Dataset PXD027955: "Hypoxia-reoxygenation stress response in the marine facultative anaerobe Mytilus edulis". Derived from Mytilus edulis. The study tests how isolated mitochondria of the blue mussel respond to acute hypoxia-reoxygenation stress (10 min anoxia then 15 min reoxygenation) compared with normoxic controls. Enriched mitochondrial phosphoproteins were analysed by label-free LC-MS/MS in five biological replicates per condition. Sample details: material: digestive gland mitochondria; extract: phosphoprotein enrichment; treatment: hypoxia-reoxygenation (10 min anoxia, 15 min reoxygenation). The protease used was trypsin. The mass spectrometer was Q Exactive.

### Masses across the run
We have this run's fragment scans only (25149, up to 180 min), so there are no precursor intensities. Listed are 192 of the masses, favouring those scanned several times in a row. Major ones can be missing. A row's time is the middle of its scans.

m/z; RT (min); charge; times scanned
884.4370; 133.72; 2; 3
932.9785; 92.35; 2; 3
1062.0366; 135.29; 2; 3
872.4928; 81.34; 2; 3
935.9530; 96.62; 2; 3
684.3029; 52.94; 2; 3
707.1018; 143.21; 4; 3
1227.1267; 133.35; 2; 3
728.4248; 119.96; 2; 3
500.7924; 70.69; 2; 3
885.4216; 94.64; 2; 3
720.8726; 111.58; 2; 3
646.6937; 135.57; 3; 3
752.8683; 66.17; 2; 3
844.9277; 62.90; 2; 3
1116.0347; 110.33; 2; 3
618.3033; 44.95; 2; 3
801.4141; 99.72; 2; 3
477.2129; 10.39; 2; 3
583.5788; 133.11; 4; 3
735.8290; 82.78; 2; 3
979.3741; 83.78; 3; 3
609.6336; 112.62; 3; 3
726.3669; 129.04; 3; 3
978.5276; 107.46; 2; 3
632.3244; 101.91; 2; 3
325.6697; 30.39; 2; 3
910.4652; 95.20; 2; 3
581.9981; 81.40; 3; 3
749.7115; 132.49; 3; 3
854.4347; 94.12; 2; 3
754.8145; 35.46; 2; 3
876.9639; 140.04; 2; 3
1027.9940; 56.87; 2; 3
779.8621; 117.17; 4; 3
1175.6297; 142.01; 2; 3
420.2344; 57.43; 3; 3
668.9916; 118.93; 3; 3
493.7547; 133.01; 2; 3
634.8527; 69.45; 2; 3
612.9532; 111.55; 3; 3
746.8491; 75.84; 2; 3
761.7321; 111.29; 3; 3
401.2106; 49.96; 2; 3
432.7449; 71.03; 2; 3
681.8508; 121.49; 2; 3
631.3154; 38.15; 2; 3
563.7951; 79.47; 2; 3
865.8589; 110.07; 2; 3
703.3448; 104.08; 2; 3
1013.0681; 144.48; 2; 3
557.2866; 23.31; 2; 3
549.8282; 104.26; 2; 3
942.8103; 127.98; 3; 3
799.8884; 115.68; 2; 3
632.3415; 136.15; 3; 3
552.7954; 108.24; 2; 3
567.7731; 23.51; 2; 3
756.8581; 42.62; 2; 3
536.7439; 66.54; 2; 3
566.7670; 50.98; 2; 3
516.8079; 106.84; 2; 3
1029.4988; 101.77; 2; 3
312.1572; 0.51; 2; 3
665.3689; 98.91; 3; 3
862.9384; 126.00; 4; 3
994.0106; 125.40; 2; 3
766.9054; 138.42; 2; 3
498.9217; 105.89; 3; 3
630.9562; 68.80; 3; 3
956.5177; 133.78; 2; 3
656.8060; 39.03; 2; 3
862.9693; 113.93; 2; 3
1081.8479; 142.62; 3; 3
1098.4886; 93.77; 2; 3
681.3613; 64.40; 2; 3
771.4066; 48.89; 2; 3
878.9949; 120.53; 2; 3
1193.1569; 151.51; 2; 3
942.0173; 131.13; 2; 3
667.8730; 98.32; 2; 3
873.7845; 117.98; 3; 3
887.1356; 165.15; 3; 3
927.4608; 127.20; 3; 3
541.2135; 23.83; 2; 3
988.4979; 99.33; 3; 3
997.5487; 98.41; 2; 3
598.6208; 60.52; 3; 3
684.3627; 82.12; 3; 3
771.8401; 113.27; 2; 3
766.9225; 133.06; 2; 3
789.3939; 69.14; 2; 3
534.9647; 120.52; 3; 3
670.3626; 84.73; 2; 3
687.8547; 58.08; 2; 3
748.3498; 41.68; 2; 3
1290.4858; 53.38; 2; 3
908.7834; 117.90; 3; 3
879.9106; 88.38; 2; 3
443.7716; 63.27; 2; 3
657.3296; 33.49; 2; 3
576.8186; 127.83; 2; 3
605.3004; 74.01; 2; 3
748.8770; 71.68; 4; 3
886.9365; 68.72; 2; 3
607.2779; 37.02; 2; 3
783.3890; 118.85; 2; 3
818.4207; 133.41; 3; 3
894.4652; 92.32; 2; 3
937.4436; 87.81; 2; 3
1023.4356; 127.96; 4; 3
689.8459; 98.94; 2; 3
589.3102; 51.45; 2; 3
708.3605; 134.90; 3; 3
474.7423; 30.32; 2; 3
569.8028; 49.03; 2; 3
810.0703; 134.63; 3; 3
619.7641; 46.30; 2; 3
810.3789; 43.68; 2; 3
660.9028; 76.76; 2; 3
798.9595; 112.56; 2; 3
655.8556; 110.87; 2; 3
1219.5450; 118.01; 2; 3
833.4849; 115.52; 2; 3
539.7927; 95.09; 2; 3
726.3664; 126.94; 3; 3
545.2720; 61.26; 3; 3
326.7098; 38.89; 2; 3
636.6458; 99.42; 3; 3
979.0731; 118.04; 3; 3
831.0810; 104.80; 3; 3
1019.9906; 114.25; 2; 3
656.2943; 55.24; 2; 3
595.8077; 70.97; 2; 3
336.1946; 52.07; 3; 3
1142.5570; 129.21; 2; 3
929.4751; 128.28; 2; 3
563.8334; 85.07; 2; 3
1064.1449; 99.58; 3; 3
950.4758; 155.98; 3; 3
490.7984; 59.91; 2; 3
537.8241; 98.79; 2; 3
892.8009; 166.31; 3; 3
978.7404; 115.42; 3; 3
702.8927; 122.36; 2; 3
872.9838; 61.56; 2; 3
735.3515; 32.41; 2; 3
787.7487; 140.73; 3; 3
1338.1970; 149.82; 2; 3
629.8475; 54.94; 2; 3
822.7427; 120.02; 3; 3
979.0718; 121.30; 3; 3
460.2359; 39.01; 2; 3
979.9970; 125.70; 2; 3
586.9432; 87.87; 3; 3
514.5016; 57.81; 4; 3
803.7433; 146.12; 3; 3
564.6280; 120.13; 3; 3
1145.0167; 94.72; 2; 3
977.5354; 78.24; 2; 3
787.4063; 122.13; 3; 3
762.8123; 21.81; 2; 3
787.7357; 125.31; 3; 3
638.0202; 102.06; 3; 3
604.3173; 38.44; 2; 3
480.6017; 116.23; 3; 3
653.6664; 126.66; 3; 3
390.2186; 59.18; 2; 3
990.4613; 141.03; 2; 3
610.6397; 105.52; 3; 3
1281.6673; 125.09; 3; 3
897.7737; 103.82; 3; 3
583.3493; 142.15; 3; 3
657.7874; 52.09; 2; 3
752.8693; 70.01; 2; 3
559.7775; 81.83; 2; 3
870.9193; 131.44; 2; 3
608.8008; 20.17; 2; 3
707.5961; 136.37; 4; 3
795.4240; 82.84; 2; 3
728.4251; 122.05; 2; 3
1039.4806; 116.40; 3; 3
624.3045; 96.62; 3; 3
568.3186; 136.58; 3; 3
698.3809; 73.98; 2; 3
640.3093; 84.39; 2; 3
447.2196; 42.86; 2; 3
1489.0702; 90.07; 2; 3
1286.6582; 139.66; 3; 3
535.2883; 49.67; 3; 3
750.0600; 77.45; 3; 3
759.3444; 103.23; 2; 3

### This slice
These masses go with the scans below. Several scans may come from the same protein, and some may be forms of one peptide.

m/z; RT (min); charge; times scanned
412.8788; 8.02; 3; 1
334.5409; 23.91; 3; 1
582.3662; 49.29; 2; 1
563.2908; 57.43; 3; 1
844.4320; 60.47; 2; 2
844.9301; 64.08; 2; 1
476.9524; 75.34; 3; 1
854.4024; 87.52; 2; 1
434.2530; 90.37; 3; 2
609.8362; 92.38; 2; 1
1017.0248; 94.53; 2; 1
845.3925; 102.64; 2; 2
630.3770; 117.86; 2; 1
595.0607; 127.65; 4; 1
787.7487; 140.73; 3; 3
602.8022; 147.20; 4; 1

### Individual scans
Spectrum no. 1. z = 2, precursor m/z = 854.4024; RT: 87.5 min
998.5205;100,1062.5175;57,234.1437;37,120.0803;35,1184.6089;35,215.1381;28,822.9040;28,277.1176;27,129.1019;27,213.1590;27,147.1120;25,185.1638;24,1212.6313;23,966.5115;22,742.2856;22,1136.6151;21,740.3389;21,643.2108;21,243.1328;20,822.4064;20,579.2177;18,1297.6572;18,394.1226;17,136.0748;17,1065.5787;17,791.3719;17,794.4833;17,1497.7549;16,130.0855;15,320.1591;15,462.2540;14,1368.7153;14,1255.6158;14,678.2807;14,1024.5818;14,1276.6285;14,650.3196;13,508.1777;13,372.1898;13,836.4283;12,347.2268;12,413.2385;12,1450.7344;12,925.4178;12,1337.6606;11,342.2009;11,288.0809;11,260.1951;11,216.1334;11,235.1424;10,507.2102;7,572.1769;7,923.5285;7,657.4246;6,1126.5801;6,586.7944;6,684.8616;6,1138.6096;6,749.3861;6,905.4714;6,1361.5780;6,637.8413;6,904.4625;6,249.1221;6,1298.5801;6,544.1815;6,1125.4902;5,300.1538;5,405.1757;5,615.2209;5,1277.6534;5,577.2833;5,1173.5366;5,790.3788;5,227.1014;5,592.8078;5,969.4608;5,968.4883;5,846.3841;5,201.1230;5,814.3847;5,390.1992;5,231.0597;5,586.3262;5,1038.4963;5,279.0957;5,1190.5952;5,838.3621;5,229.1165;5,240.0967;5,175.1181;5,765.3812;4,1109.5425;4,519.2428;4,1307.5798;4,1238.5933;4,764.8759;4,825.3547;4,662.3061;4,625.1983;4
Top candidate: DN[+0.9840]GM[+15.9949]HAVIIYDDLSK (prob. 0.95)
Peaks accounted for: 147.1120: y1 +K, 234.1437: y2 +S, 347.2268: y3 +L, 462.2540: y4 +D, 577.2833: y5 +D, 740.3389: y6 +Y, 966.5115: y8 +II, 1065.5787: y9 +V, 1136.6151: y10 +A, 231.0597: b2 +DN[+0.9840], 288.0809: b3 +G, 572.1769: b5 +M[+15.9949]H, 643.2108: b6 +A, 742.2856: b7 +V, 1361.5780: b12, 129.1019: y1-H2O, 130.0855: y1-NH3, 216.1334: y2-H2O, 508.1777: b5-CH4SO, 579.2177: b6-CH4SO, 625.1983: b6-H2O, 678.2807: b7-CH4SO, 544.1815: a5, 615.2209: a6, 394.1226: internal YDD, 507.2102: internal IYDD, 136.0748: Imm-Y

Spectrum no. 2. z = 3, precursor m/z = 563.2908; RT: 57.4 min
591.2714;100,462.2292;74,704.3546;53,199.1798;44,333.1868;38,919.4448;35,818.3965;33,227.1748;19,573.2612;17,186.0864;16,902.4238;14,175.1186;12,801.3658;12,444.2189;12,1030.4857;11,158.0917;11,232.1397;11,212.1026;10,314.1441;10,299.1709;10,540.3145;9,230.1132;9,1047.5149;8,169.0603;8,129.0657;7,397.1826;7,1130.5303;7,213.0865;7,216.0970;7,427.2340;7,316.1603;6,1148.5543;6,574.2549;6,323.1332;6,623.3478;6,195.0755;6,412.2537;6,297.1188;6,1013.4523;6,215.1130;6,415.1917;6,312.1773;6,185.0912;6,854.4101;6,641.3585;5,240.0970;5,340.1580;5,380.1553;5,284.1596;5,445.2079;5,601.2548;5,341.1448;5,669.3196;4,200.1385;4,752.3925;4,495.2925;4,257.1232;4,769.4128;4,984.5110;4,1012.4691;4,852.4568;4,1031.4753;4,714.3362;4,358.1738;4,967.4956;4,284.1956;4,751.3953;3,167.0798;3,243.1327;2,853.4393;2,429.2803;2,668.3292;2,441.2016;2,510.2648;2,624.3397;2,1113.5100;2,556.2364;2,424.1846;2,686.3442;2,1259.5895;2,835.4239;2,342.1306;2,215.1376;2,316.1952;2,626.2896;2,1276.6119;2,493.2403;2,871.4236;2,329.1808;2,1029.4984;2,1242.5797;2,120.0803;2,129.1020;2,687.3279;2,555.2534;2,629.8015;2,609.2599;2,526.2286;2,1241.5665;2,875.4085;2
Top candidate: ILGQQTQTNLEETGR (prob. 0.99)
Peaks accounted for: 175.1186: y1 +R, 232.1397: y2 +G, 333.1868: y3 +T, 462.2292: y4 +E, 591.2714: y5 +E, 704.3546: y6 +L, 818.3965: y7 +N, 919.4448: y8 +T, 1148.5543: y10 +TQ, 1276.6119: y11 +Q, 227.1748: b2 +IL, 284.1956: b3 +G, 412.2537: b4 +Q, 540.3145: b5 +Q, 641.3585: b6 +T, 769.4128: b7 +Q, 984.5110: b9 +TN, 158.0917: y1-NH3, 215.1130: y2-NH3, 316.1603: y3-NH3, 444.2189: y4-H2O, 573.2612: y5-H2O, 686.3442: y6-H2O, 687.3279: y6-NH3, 801.3658: y7-NH3, 902.4238: y8-NH3, 1029.4984: y9-H2O, 1030.4857: y9-NH3, 1130.5303: y10-H2O, 1259.5895: y11-NH3, 629.8015: y11-H2O++, 623.3478: b6-H2O, 752.3925: b7-NH3, 852.4568: b8-H2O, 853.4393: b8-NH3, 199.1798: a2, 186.0864: internal GQ, 212.1026: internal QT-H2O, 215.1376: internal LE-CO, 216.0970: internal TN, 230.1132: internal QT, 243.1327: internal LE, 257.1232: internal QQ, 299.1709: internal LGQ, 314.1441: internal GQQ, 329.1808: internal TNL, 340.1580: internal QQT-H2O, 358.1738: internal QQT, 415.1917: internal GQQT

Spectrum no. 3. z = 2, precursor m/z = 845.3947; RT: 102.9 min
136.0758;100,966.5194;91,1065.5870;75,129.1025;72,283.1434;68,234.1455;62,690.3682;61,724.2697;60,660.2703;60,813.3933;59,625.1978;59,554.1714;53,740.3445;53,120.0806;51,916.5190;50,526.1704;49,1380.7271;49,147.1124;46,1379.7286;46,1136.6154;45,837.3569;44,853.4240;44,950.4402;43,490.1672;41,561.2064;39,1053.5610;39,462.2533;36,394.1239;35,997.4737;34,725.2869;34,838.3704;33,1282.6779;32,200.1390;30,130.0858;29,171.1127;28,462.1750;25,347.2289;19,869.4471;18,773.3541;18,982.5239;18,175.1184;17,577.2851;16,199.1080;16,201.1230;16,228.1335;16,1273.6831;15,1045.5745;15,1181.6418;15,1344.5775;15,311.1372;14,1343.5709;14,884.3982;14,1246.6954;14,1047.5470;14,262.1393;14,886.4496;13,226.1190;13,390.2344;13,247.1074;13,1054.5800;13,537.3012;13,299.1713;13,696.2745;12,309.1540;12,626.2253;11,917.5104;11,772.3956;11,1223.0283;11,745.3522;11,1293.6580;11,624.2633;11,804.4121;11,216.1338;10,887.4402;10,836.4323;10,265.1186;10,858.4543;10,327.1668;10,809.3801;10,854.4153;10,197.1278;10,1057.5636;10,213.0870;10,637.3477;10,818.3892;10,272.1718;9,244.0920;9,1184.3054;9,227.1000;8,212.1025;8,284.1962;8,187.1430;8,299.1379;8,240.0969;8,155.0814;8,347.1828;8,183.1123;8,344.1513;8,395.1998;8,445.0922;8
Relative to scan 1, this peptide measures about 18.02 Da lighter. The peaks in common include scan 1's y2, y3, y4, y5, y6, y8, y9 and y10. Moved by the same mass: that scan's b5 to 554.1714, b6 to 625.1978, b7 to 724.2697, b12 to 1343.5709.
Top candidate: DN[-17.0265]GM[+15.9949]HAVIIYDDLSK (prob. 0.70)
Peaks accounted for: 147.1124: y1 +K, 234.1455: y2 +S, 347.2289: y3 +L, 462.2533: y4 +D, 577.2851: y5 +D, 740.3445: y6 +Y, 853.4240: y7 +I, 966.5194: y8 +I, 1065.5870: y9 +V, 1136.6154: y10 +A, 1273.6831: y11 +H, 637.3477: y11++, 554.1714: b5, 625.1978: b6 +A, 724.2697: b7 +V, 837.3569: b8 +I, 950.4402: b9 +I, 1343.5709: b12 +YDD, 129.1025: y1-H2O, 130.0858: y1-NH3, 216.1338: y2-H2O, 490.1672: b5-CH4SO, 561.2064: b6-CH4SO, 660.2703: b7-CH4SO, 773.3541: b8-CH4SO, 526.1704: a5, 696.2745: a7, 813.3933: precursor-CH4SO++, 284.1962: internal AVI, 394.1239: internal YDD, 136.0758: Imm-Y, 1344.5775: b12 isotope

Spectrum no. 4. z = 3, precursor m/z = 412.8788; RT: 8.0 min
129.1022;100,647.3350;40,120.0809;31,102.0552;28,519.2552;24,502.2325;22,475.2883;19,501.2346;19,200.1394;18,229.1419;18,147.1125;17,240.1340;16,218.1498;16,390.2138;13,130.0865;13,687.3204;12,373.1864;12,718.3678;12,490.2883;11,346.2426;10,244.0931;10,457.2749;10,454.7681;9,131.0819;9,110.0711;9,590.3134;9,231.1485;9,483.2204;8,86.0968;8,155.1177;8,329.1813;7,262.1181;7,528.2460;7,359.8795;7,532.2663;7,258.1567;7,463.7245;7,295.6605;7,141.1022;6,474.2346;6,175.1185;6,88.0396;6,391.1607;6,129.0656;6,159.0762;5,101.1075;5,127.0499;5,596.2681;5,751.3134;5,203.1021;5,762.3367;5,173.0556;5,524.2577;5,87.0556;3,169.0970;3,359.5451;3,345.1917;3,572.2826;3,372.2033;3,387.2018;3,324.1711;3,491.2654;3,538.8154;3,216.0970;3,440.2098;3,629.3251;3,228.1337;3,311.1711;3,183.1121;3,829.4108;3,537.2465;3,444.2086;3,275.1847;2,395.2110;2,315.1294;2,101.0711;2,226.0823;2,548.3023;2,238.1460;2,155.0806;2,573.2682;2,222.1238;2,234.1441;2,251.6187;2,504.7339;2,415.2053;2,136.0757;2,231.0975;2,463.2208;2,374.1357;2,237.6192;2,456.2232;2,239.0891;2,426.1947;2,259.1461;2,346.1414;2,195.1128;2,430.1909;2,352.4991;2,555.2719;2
Top candidate: KFNEAGDEKAK (prob. 0.99)
Peaks accounted for: 147.1125: y1 +K, 218.1498: y2 +A, 346.2426: y3 +K, 475.2883: y4 +E, 238.1460: y4++, 590.3134: y5 +D, 295.6605: y5++, 647.3350: y6 +G, 324.1711: y6++, 718.3678: y7 +A, 390.2138: b3 +KFN, 519.2552: b4 +E, 762.3367: b7 +AGD, 129.1022: y1-H2O, 130.0865: y1-NH3, 200.1394: y2-H2O, 457.2749: y4-H2O, 229.1419: y4-H2O++, 629.3251: y6-H2O, 829.4108: y8-H2O, 415.2053: y8-H2O++, 258.1567: b2-H2O, 259.1461: b2-NH3, 372.2033: b3-H2O, 373.1864: b3-NH3, 502.2325: b4-NH3, 251.6187: b4-NH3++, 572.2826: b5-H2O, 573.2682: b5-NH3, 501.2346: b9-H2O++, 537.2465: b10-NH3++, 101.1075: a1, 101.0711: internal AG-CO, 129.0656: internal AG, 173.0556: internal GD, 216.0970: internal NE-CO, 226.0823: internal NE-H2O, 244.0931: internal NE, 262.1181: internal FN, 311.1711: internal EKA-H2O, 315.1294: internal NEA, 329.1813: internal EKA, 391.1607: internal FNE, 430.1909: internal GDEK, 444.2086: internal DEKA, 87.0556: Imm-N, 88.0396: Imm-D, 102.0552: Imm-E, 120.0809: Imm-F

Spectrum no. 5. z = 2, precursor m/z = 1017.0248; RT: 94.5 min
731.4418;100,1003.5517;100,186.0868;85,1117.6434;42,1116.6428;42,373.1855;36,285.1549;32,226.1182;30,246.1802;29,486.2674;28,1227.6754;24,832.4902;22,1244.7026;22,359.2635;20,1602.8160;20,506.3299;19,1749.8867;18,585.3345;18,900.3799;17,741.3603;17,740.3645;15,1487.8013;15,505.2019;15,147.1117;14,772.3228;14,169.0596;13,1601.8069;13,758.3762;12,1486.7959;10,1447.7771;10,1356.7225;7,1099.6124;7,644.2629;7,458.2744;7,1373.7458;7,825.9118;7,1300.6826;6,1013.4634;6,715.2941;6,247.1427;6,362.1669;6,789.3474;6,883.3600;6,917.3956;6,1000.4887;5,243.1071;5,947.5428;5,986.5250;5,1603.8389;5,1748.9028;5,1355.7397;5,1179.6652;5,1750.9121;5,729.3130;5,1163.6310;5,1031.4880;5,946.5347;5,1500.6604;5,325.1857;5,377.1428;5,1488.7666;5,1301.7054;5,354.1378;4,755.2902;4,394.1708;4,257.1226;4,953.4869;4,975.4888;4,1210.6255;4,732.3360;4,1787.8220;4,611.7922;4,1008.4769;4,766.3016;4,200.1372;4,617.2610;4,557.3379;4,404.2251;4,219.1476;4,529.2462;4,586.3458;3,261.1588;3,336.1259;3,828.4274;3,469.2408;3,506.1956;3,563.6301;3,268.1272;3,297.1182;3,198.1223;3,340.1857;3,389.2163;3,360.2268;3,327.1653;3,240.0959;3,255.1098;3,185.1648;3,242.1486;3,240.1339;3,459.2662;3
Top candidate: GQVFDNQQIGNTPQFIVK (prob. 0.99)
Peaks accounted for: 147.1117: y1 +K, 246.1802: y2 +V, 359.2635: y3 +I, 506.3299: y4 +F, 731.4418: y6 +PQ, 832.4902: y7 +T, 946.5347: y8 +N, 1003.5517: y9 +G, 1116.6428: y10 +I, 1244.7026: y11 +Q, 1486.7959: y13 +NQ, 1601.8069: y14 +D, 1748.9028: y15 +F, 186.0868: b2 +GQ, 285.1549: b3 +V, 789.3474: b7, 917.3956: b8 +Q, 986.5250: y9-NH3, 1099.6124: y10-NH3, 1227.6754: y11-NH3, 1355.7397: y12-NH3, 169.0596: b2-NH3, 268.1272: b3-NH3, 529.2462: b5-H2O, 644.2629: b6-NH3, 772.3228: b7-NH3, 900.3799: b8-NH3, 1013.4634: b9-NH3, 198.1223: internal PQ-CO, 219.1476: internal VF-CO, 226.1182: internal PQ, 242.1486: internal QI, 243.1071: internal NQ, 247.1427: internal VF, 257.1226: internal QQ, 261.1588: internal FI, 327.1653: internal TPQ, 360.2268: internal FIV, 362.1669: internal VFD, 373.1855: internal PQF, 377.1428: internal FDN, 389.2163: internal QFI, 486.2674: internal PQFI, 505.2019: internal FDNQ, 585.3345: internal PQFIV, 947.5428: y8 isotope, 1117.6434: y10 isotope, 1487.8013: y13 isotope, 1602.8160: y14 isotope

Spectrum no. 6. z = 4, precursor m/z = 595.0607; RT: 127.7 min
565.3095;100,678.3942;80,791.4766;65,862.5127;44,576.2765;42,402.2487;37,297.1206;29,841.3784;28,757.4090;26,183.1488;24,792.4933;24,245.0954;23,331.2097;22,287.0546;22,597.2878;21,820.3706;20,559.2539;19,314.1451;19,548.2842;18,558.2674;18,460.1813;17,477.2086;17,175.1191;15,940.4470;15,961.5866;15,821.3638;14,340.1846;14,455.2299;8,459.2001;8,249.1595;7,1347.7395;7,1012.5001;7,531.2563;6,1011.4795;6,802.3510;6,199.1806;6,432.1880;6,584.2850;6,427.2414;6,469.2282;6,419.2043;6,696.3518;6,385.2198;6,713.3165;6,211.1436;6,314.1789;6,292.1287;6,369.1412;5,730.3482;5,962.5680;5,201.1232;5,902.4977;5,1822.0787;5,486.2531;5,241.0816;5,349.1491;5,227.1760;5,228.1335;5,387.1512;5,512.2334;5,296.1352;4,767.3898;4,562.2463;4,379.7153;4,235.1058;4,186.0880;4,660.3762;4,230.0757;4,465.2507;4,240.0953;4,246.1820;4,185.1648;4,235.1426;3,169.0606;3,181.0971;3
Top candidate: QGQYVPM[+15.9949]PIEEQVAIIYAGVR (prob. 0.99)
Peaks accounted for: 175.1191: y1 +R, 331.2097: y3 +GV, 402.2487: y4 +A, 565.3095: y5 +Y, 678.3942: y6 +I, 791.4766: y7 +I, 862.5127: y8 +A, 961.5866: y9 +V, 1347.7395: y12 +EEQ, 186.0880: b2 +QG, 314.1451: b3 +Q, 477.2086: b4 +Y, 576.2765: b5 +V, 820.3706: b7 +PM[+15.9949], 314.1789: y3-NH3, 385.2198: y4-NH3, 548.2842: y5-NH3, 169.0606: b2-NH3, 296.1352: b3-H2O, 297.1206: b3-NH3, 459.2001: b4-H2O, 460.1813: b4-NH3, 558.2674: b5-H2O, 559.2539: b5-NH3, 802.3510: b7-H2O, 1012.5001: b9-H2O, 183.1488: internal PI-CO, 199.1806: internal II-CO, 211.1436: internal PI, 227.1760: internal II, 228.1335: internal QV, 235.1058: internal YA, 245.0954: internal PM[+15.9949], 292.1287: internal QY, 340.1846: internal PIE, 349.1491: internal GQY, 369.1412: internal EEQ-H2O, 387.1512: internal EEQ, 455.2299: internal PM[+15.9949]PI, 469.2282: internal PIEE, 597.2878: internal PIEEQ, 713.3165: internal PM[+15.9949]PIEE

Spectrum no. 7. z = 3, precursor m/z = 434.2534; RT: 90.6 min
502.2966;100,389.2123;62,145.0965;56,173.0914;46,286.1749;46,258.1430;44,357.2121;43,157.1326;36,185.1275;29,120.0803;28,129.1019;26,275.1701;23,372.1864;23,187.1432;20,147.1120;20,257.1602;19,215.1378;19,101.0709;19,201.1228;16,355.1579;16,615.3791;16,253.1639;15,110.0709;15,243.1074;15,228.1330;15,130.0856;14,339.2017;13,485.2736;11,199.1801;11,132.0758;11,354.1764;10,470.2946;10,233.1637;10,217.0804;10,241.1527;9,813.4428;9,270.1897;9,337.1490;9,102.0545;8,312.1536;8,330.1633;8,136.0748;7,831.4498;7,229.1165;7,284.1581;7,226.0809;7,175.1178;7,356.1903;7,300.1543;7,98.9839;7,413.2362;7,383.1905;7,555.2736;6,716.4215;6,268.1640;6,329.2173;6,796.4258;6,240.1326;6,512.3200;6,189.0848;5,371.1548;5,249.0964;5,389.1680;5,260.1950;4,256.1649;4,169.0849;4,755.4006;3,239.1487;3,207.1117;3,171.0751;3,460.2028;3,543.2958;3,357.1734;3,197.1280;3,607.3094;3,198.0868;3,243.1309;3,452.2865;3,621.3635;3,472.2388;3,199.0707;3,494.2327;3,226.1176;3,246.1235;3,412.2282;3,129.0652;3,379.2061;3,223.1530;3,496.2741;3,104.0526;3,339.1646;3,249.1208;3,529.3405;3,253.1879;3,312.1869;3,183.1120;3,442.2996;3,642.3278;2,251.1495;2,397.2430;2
Top candidate: TAIAIDTIINQK (prob. 0.99)
Peaks accounted for: 147.1120: y1 +K, 275.1701: y2 +Q, 389.2123: y3 +N, 502.2966: y4 +I, 615.3791: y5 +I, 716.4215: y6 +T, 831.4498: y7 +D, 173.0914: b2 +TA, 286.1749: b3 +I, 357.2121: b4 +A, 470.2946: b5 +I, 129.1019: y1-H2O, 130.0856: y1-NH3, 257.1602: y2-H2O, 258.1430: y2-NH3, 372.1864: y3-NH3, 485.2736: y4-NH3, 813.4428: y7-H2O, 268.1640: b3-H2O, 339.2017: b4-H2O, 452.2865: b5-H2O, 145.0965: a2, 329.2173: a4, 442.2996: a5, 157.1326: internal AI-CO, 185.1275: internal AI, 187.1432: internal TI-CO, 189.0848: internal DT-CO, 197.1280: internal TI-H2O, 199.0707: internal DT-H2O, 201.1228: internal ID-CO, 215.1378: internal TI, 217.0804: internal DT, 228.1330: internal IN, 229.1165: internal ID, 243.1074: internal NQ, 256.1649: internal AIA, 300.1543: internal AID, 312.1536: internal IDT-H2O, 330.1633: internal IDT, 356.1903: internal INQ, 413.2362: internal IAID, 101.0709: Imm-Q

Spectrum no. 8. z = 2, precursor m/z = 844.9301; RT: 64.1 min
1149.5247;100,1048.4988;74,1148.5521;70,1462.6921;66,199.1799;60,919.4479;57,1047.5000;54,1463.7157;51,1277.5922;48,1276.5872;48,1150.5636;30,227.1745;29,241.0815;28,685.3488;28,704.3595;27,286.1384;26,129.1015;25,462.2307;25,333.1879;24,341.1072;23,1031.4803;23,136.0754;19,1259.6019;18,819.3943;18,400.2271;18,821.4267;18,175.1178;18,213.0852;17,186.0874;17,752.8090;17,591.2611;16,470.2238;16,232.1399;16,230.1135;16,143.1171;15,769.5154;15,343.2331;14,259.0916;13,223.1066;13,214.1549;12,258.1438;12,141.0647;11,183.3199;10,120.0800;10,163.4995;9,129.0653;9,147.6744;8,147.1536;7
Against scan 2, this peptide measures about 1.00 Da heavier. Shared peaks include that scan's b2, y1, y2, y3, y4, y6, y8 and y10. Shifted by that mass: that scan's y11 to 1277.5922.
Top candidate: ILGQQ[+0.9840]TQTNLEETGR (prob. 0.75); ILGQQTQ[+0.9840]TNLEETGR (prob. 0.15); ILGQQTQTN[+0.9840]LEETGR (prob. 0.05)
Peaks accounted for (top candidate): 175.1178: y1 +R, 232.1399: y2 +G, 333.1879: y3 +T, 462.2307: y4 +E, 704.3595: y6 +LE, 919.4479: y8 +TN, 1047.5000: y9 +Q, 1148.5521: y10 +T, 1277.5922: y11 +Q[+0.9840], 227.1745: b2 +IL, 199.1799: a2

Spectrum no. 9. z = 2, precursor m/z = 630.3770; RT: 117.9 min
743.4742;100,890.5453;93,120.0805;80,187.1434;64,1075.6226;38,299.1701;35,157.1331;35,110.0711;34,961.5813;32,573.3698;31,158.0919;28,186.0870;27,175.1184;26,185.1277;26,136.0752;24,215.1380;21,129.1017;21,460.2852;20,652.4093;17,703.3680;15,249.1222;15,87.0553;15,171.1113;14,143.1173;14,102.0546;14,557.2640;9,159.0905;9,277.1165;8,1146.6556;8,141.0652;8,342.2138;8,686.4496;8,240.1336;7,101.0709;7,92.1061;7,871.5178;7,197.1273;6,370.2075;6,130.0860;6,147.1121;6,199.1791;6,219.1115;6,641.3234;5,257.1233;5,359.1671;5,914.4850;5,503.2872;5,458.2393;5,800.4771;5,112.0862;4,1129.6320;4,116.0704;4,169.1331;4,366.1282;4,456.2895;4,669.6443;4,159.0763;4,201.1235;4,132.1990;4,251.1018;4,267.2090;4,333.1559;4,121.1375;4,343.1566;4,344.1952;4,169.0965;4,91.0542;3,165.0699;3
Top candidate: LANAFGLLTLAR (prob. 0.99)
Peaks accounted for: 175.1184: y1 +R, 460.2852: y4 +TLA, 573.3698: y5 +L, 686.4496: y6 +L, 743.4742: y7 +G, 890.5453: y8 +F, 961.5813: y9 +A, 1075.6226: y10 +N, 1146.6556: y11 +A, 185.1277: b2 +LA, 299.1701: b3 +N, 370.2075: b4 +A, 158.0919: y1-NH3, 342.2138: y3-NH3, 1129.6320: y11-NH3, 557.2640: b6-NH3, 157.1331: a2, 143.1173: internal GL-CO, 171.1113: internal GL, 186.0870: internal AN, 187.1434: internal LT-CO, 197.1273: internal LT-H2O, 215.1380: internal LT, 219.1115: internal AF, 257.1233: internal ANA, 333.1559: internal NAF, 87.0553: Imm-N, 112.0862: Imm-R-NH3, 120.0805: Imm-F

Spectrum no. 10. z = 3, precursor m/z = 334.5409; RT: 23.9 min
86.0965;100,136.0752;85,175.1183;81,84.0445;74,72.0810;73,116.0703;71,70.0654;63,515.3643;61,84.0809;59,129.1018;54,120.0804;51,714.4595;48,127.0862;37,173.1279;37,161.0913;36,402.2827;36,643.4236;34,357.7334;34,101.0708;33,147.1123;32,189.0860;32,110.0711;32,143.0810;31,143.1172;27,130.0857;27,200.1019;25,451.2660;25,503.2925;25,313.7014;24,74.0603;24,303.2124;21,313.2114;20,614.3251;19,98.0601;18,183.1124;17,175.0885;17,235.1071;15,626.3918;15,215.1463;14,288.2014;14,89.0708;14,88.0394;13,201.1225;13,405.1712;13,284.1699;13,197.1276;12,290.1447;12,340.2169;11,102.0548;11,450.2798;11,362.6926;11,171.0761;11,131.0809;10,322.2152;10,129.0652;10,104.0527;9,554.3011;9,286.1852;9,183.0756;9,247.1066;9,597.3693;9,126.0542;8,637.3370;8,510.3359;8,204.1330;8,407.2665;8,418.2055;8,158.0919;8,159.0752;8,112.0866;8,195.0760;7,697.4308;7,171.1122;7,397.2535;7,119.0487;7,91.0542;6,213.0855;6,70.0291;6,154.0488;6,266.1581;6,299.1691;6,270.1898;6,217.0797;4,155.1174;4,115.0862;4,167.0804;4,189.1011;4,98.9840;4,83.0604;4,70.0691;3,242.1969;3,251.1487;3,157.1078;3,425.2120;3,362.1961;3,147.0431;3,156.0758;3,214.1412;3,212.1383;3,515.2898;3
Top candidate: STVAQIVKR (prob. 0.99)
Peaks accounted for: 175.1183: y1 +R, 303.2124: y2 +K, 402.2827: y3 +V, 515.3643: y4 +I, 643.4236: y5 +Q, 322.2152: y5++, 714.4595: y6 +A, 357.7334: y6++, 407.2665: y7++ +V, 189.0860: b2 +ST, 157.1078: y1-H2O, 158.0919: y1-NH3, 286.1852: y2-NH3, 626.3918: y5-NH3, 313.7014: y5-NH3++, 697.4308: y6-NH3, 171.0761: b2-H2O, 161.0913: a2, 299.1691: internal VAQ, 72.0810: Imm-V, 74.0603: Imm-T, 84.0445: Imm-Q-NH3, 84.0809: Imm-K-NH3, 86.0965: Imm-L/I, 101.0708: Imm-Q, 112.0866: Imm-R-NH3

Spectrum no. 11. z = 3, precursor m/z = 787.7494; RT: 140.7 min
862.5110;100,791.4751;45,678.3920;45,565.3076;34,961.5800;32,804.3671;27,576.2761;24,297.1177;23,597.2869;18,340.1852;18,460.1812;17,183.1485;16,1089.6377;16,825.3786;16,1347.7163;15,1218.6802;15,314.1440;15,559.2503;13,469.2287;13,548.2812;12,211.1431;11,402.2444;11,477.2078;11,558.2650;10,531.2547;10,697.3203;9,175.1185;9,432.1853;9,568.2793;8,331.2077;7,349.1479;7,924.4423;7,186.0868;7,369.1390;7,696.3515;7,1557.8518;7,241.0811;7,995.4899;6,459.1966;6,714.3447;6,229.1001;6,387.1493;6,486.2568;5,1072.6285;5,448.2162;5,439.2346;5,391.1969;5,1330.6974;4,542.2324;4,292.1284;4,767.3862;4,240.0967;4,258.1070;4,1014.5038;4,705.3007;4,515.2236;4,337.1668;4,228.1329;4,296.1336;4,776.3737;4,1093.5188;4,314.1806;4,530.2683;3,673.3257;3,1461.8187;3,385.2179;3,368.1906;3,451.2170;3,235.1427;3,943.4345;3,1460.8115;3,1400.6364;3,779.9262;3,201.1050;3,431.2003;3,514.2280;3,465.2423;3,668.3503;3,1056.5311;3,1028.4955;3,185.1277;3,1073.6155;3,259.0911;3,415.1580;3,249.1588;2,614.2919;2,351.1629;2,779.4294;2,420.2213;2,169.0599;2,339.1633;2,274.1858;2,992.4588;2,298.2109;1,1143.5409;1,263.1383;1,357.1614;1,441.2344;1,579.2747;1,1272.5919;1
Relative to scan 6, this peptide measures about 15.99 Da lighter. Shared peaks include scan 6's y3, y4, y5, y6, y7, y8, y9 and y12. Moved by the same mass: that scan's b7 to 804.3671.
Top candidate: QGQYVPMPIEEQVAIIYAGVR (prob. 0.99)
Peaks accounted for: 175.1185: y1 +R, 274.1858: y2 +V, 331.2077: y3 +G, 402.2444: y4 +A, 565.3076: y5 +Y, 678.3920: y6 +I, 791.4751: y7 +I, 862.5110: y8 +A, 961.5800: y9 +V, 1089.6377: y10 +Q, 1218.6802: y11 +E, 1347.7163: y12 +E, 1460.8115: y13 +I, 1557.8518: y14 +P, 779.4294: y14++, 186.0868: b2 +QG, 314.1440: b3 +Q, 477.2078: b4 +Y, 576.2761: b5 +V, 673.3257: b6 +P, 804.3671: b7 +M, 1014.5038: b9 +PI, 1143.5409: b10 +E, 1272.5919: b11 +E, 1400.6364: b12 +Q, 314.1806: y3-NH3, 385.2179: y4-NH3, 548.2812: y5-NH3, 1330.6974: y12-NH3, 169.0599: b2-NH3, 296.1336: b3-H2O, 297.1177: b3-NH3, 459.1966: b4-H2O, 460.1812: b4-NH3, 558.2650: b5-H2O, 559.2503: b5-NH3, 776.3737: a7, 183.1485: internal PI-CO, 185.1277: internal AI, 201.1050: internal PM-CO, 211.1431: internal PI, 228.1329: internal QV, 229.1001: internal PM, 235.1427: internal YV-CO, 240.0967: internal EQ-H2O, 241.0811: internal EE-H2O, 258.1070: internal EQ, 259.0911: internal EE, 263.1383: internal YV, 292.1284: internal QY, 298.2109: internal AII, 340.1852: internal PIE, 349.1479: internal GQY, 369.1390: internal EEQ-H2O, 387.1493: internal EEQ, 391.1969: internal QYV, 439.2346: internal PMPI, 448.2162: internal GQYV, 469.2287: internal PIEE, 568.2793: internal PMPIE, 597.2869: internal PIEEQ, 696.3515: internal PIEEQV, 697.3203: internal PMPIEE, 779.9262: y14++ isotope, 1461.8187: y13 isotope

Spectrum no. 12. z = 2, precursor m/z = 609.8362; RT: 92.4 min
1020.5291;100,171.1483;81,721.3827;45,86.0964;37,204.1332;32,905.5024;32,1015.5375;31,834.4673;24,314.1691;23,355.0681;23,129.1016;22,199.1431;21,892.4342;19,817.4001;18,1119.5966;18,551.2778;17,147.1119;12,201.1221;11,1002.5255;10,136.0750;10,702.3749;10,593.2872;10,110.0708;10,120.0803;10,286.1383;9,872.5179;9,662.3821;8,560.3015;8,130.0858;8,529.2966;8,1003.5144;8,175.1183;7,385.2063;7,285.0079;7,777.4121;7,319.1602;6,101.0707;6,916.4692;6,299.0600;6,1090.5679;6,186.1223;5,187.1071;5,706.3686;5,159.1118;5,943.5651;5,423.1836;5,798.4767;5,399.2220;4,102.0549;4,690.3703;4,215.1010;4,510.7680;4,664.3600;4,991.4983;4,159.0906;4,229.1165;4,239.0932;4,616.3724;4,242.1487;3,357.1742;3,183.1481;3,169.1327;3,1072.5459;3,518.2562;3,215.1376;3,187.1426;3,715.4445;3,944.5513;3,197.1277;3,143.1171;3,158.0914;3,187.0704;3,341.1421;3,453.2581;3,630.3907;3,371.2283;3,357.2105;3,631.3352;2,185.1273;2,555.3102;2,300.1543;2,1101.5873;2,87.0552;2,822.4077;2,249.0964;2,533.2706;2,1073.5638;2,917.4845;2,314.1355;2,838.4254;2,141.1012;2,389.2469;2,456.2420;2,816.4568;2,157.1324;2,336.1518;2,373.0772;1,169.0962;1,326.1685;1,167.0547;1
Top candidate: VVDALGIPIDGK with a sodium ion in place of a proton (+21.982 Da) (unlocalised) (prob. 0.90)
Peaks accounted for: 147.1119: y1 +K, 204.1332: y2 +G, 341.1421: y3 +D[+21.9819], 551.2778: y5 +PI, 664.3600: y6 +I, 721.3827: y7 +G, 834.4673: y8 +L, 905.5024: y9 +A, 453.2581: y9++, 1020.5291: y10 +D, 510.7680: y10++, 1119.5966: y11 +V, 560.3015: y11++, 199.1431: b2 +VV, 314.1691: b3 +D, 385.2063: b4 +A, 555.3102: b6 +LG, 1015.5375: b10, 129.1016: y1-H2O, 130.0858: y1-NH3, 186.1223: y2-H2O, 187.1071: y2-NH3, 533.2706: y5-H2O, 816.4568: y8-H2O, 1002.5255: y10-H2O, 1101.5873: y11-H2O, 171.1483: a2, 357.2105: a4, 157.1324: internal AL-CO, 185.1273: internal AL, 187.0704: internal DA, 215.1010: internal VD, 242.1487: internal ALG, 286.1383: internal VDA, 300.1543: internal DAL, 357.1742: internal DALG, 399.2220: internal VDAL, 86.0964: Imm-L/I

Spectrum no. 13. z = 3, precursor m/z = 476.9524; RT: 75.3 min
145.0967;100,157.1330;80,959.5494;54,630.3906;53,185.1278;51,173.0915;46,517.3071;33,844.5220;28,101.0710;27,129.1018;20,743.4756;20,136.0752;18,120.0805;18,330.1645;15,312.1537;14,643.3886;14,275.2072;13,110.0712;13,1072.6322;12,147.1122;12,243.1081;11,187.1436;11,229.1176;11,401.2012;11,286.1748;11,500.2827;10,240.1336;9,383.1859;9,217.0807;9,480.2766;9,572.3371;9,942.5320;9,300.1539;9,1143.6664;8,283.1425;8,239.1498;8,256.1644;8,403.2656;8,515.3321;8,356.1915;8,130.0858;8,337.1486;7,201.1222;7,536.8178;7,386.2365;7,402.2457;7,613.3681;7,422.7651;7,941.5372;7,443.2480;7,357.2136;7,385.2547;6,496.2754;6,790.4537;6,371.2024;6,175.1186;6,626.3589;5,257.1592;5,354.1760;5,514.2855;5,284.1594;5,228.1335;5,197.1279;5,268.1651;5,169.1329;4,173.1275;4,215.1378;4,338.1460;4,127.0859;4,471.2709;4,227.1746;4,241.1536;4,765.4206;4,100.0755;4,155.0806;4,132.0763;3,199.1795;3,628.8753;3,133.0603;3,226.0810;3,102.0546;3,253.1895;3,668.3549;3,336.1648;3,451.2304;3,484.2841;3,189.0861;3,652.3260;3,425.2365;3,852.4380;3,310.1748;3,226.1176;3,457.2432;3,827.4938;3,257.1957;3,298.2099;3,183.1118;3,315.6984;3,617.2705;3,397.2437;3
Compared with scan 7, the neutral mass is about 128.10 Da heavier. The peaks in common include that scan's b2, b3, b4 and y1. Shifted by that mass: that scan's y2 to 403.2656 (y3 here), y3 to 517.3071 (y4 here), y4 to 630.3906 (y5 here), y5 to 743.4756 (y6 here), y6 to 844.5220 (y7 here).
Top candidate: TAIAIDTIINQKK (prob. 0.99)
Peaks accounted for: 147.1122: y1 +K, 275.2072: y2 +K, 403.2656: y3 +Q, 517.3071: y4 +N, 630.3906: y5 +I, 315.6984: y5++, 743.4756: y6 +I, 844.5220: y7 +T, 422.7651: y7++, 959.5494: y8 +D, 480.2766: y8++, 1072.6322: y9 +I, 536.8178: y9++, 1143.6664: y10 +A, 572.3371: y10++, 628.8753: y11++ +I, 173.0915: b2 +TA, 286.1748: b3 +I, 357.2136: b4 +A, 129.1018: y1-H2O, 130.0858: y1-NH3, 257.1957: y2-H2O, 385.2547: y3-H2O, 386.2365: y3-NH3, 500.2827: y4-NH3, 613.3681: y5-NH3, 827.4938: y7-NH3, 941.5372: y8-H2O, 942.5320: y8-NH3, 155.0806: b2-H2O, 268.1651: b3-H2O, 668.3549: b7-H2O, 145.0967: a2, 471.2709: precursor-NH3+++, 157.1330: internal AI-CO, 185.1278: internal AI, 187.1436: internal TI-CO, 189.0861: internal DT-CO, 197.1279: internal TI-H2O, 199.1795: internal II-CO, 201.1222: internal ID-CO, 215.1378: internal TI, 217.0807: internal DT, 227.1746: internal II, 228.1335: internal IN, 229.1176: internal ID, 243.1081: internal NQ, 256.1644: internal AIA, 257.1592: internal QK, 298.2099: internal IAI, 300.1539: internal AID, 312.1537: internal IDT-H2O, 330.1645: internal IDT, 356.1915: internal INQ, 371.2024: internal NQK, 401.2012: internal AIDT, 443.2480: internal IDTI, 484.2841: internal INQK, 101.0710: Imm-Q

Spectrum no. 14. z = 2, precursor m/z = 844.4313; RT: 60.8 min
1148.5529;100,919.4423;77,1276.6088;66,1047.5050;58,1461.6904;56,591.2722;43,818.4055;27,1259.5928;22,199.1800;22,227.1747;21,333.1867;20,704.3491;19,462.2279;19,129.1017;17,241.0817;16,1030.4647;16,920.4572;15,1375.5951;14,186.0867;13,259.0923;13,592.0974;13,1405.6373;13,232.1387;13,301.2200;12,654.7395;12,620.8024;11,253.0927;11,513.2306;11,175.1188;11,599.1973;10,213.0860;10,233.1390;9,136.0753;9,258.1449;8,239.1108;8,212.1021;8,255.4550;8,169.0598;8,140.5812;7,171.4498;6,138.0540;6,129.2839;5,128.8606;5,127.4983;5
Same neutral mass as scan 2, at another charge, but 3 min later. Recurring here: that scan's y3, y4, y5, y6, y7, y8, y10 and y11.
Top candidate: ILGQQTQTNLEETGR (prob. 0.99)
Peaks accounted for: 175.1188: y1 +R, 232.1387: y2 +G, 333.1867: y3 +T, 462.2279: y4 +E, 591.2722: y5 +E, 704.3491: y6 +L, 818.4055: y7 +N, 919.4423: y8 +T, 1047.5050: y9 +Q, 1148.5529: y10 +T, 1276.6088: y11 +Q, 1461.6904: y13 +GQ, 227.1747: b2 +IL, 1030.4647: y9-NH3, 1259.5928: y11-NH3, 199.1800: a2, 186.0867: internal GQ, 241.0817: internal EE-H2O, 259.0923: internal EE

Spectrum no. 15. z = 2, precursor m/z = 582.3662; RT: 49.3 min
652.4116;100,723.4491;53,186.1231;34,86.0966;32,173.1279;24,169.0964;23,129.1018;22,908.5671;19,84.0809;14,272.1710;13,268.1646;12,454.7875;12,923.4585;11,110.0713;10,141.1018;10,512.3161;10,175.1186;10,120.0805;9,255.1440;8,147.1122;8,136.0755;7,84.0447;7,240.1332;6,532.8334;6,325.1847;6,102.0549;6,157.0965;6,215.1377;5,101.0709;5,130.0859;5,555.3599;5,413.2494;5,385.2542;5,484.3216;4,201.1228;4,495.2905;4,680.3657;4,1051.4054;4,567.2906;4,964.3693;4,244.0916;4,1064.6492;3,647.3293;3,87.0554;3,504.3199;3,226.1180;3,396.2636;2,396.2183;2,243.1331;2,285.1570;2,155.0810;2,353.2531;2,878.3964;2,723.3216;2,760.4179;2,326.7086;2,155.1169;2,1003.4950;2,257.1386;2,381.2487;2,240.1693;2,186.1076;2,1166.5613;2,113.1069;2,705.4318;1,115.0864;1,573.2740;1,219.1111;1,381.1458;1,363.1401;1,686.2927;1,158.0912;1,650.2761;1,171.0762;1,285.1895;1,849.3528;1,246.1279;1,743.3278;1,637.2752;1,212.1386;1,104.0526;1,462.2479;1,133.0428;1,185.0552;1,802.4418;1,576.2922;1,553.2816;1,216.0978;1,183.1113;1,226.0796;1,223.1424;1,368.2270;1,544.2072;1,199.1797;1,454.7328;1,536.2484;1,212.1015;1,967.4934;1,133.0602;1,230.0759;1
Top candidate: VGVK[+57.0215]APGIIPR (prob. 0.90)
Peaks accounted for: 175.1186: y1 +R, 272.1710: y2 +P, 385.2542: y3 +I, 555.3599: y5 +GI, 652.4116: y6 +P, 326.7086: y6++, 723.4491: y7 +A, 908.5671: y8 +K[+57.0215], 454.7875: y8++, 504.3199: y9++ +V, 1064.6492: y10 +G, 532.8334: y10++, 157.0965: b2 +VG, 512.3161: b5 +VK[+57.0215]A, 158.0912: y1-NH3, 255.1440: y2-NH3, 368.2270: y3-NH3, 495.2905: b5-NH3, 325.1847: b7-NH3++, 129.1018: a2, 484.3216: a5, 141.1018: internal AP-CO, 155.0810: internal PG, 169.0964: internal AP, 226.1180: internal APG, 268.1646: internal PGI, 285.1895: internal VK[+57.0215], 381.2487: internal PGII, 413.2494: internal GVK[+57.0215]A, 86.0966: Imm-L/I

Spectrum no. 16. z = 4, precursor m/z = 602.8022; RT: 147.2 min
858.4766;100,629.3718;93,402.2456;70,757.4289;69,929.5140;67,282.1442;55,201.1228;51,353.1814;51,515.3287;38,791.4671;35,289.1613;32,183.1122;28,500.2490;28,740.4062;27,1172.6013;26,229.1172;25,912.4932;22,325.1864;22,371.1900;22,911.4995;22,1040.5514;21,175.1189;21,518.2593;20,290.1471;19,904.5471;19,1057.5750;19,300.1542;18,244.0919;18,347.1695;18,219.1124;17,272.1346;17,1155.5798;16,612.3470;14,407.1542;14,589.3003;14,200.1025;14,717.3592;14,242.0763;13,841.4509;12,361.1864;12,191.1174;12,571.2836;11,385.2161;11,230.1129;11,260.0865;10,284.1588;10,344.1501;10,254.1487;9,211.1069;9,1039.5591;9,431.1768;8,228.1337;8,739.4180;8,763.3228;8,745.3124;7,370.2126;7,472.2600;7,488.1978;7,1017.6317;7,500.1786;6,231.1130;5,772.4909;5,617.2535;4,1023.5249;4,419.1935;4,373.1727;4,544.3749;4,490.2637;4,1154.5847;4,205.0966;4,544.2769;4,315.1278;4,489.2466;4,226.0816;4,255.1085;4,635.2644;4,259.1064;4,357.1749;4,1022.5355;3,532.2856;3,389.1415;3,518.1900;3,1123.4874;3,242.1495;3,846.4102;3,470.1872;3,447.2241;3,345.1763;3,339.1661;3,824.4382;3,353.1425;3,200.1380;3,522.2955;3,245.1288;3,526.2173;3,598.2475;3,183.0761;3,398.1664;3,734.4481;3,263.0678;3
Top candidate: EVAAFAQFGSDLDQATQNLLNR (prob. 0.99)
Peaks accounted for: 175.1189: y1 +R, 289.1613: y2 +N, 402.2456: y3 +L, 515.3287: y4 +L, 629.3718: y5 +N, 757.4289: y6 +Q, 858.4766: y7 +T, 929.5140: y8 +A, 1057.5750: y9 +Q, 1172.6013: y10 +D, 846.4102: y15++, 229.1172: b2 +EV, 300.1542: b3 +A, 371.1900: b4 +A, 518.2593: b5 +F, 589.3003: b6 +A, 717.3592: b7 +Q, 272.1346: y2-NH3, 385.2161: y3-NH3, 612.3470: y5-NH3, 740.4062: y6-NH3, 841.4509: y7-NH3, 911.4995: y8-H2O, 912.4932: y8-NH3, 1039.5591: y9-H2O, 1040.5514: y9-NH3, 1154.5847: y10-H2O, 1155.5798: y10-NH3, 211.1069: b2-H2O, 282.1442: b3-H2O, 353.1814: b4-H2O, 500.2490: b5-H2O, 571.2836: b6-H2O, 201.1228: a2, 490.2637: a5, 191.1174: internal AF-CO, 200.1025: internal AQ, 200.1380: internal NL-CO, 205.0966: internal FG, 219.1124: internal AF, 228.1337: internal NL, 230.1129: internal TQ, 242.0763: internal GSD-H2O, 242.1495: internal VAA, 244.0919: internal DQ, 260.0865: internal GSD, 290.1471: internal AAF, 315.1278: internal DQA, 347.1695: internal FAQ, 357.1749: internal LDQ, 361.1864: internal AAFA, 373.1727: internal GSDL, 407.1542: internal FGSD, 431.1768: internal SDLD

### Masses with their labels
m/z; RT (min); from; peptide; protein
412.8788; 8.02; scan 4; KFNEAGDEKAK; ATP synthase subunit alpha (A0A8S3UNN8)
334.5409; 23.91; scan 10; STVAQIVKR; ATP synthase subunit alpha (A0A8S3UNN8)
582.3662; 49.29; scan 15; VGVK[+57.0215]APGIIPR; ATP synthase subunit alpha (A0A8S3UNN8)
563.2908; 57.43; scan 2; ILGQQTQTNLEETGR; ATP synthase subunit alpha (A0A8S3UNN8)
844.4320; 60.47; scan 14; ILGQQTQTNLEETGR; ATP synthase subunit alpha (A0A8S3UNN8)
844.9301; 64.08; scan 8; ILGQQ[+0.9840]TQTNLEETGR (site uncertain); ATP synthase subunit alpha (A0A8S3UNN8)
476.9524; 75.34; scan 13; TAIAIDTIINQKK; ATP synthase subunit alpha (A0A8S3UNN8)
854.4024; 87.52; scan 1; DN[+0.9840]GM[+15.9949]HAVIIYDDLSK; ATP synthase subunit alpha (A0A8S3UNN8)
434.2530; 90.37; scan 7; TAIAIDTIINQK; ATP synthase subunit alpha (A0A8S3UNN8)
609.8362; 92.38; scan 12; VVDALGIPIDGK and a sodium ion in place of a proton (+21.982 Da), position not fixed by the fragments; ATP synthase subunit alpha (A0A8S3UNN8)
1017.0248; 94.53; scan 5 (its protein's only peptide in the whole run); GQVFDNQQIGNTPQFIVK; EEF2 (A0A8S3SN06) (rests on one peptide)
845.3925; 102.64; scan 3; DN[-17.0265]GM[+15.9949]HAVIIYDDLSK (uncertain); ATP synthase subunit alpha (A0A8S3UNN8), if the peptide is right
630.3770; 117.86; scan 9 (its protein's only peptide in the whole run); LANAFGLLTLAR; Major facilitator superfamily (MFS) profile domain-containing protein (A0A8S3QJC6) (rests on one peptide)
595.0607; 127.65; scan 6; QGQYVPM[+15.9949]PIEEQVAIIYAGVR; ATP synthase subunit alpha (A0A8S3UNN8)
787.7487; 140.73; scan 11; QGQYVPMPIEEQVAIIYAGVR; ATP synthase subunit alpha (A0A8S3UNN8)
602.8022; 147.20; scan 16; EVAAFAQFGSDLDQATQNLLNR; ATP synthase subunit alpha (A0A8S3UNN8)

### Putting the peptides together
- Scans 1, 2, 4, 6, 7, 8, 10, 11, 12, 13, 14, 15 and 16: 10 peptides of ATP synthase subunit alpha (MEDL_55948, A0A8S3UNN8). These scans cover residues 57-71, 149-160, 171-181, 218-240, 253-261, 301-315, 441-462 and 472-492 of its 552 residues. Scan 3 may belong here too.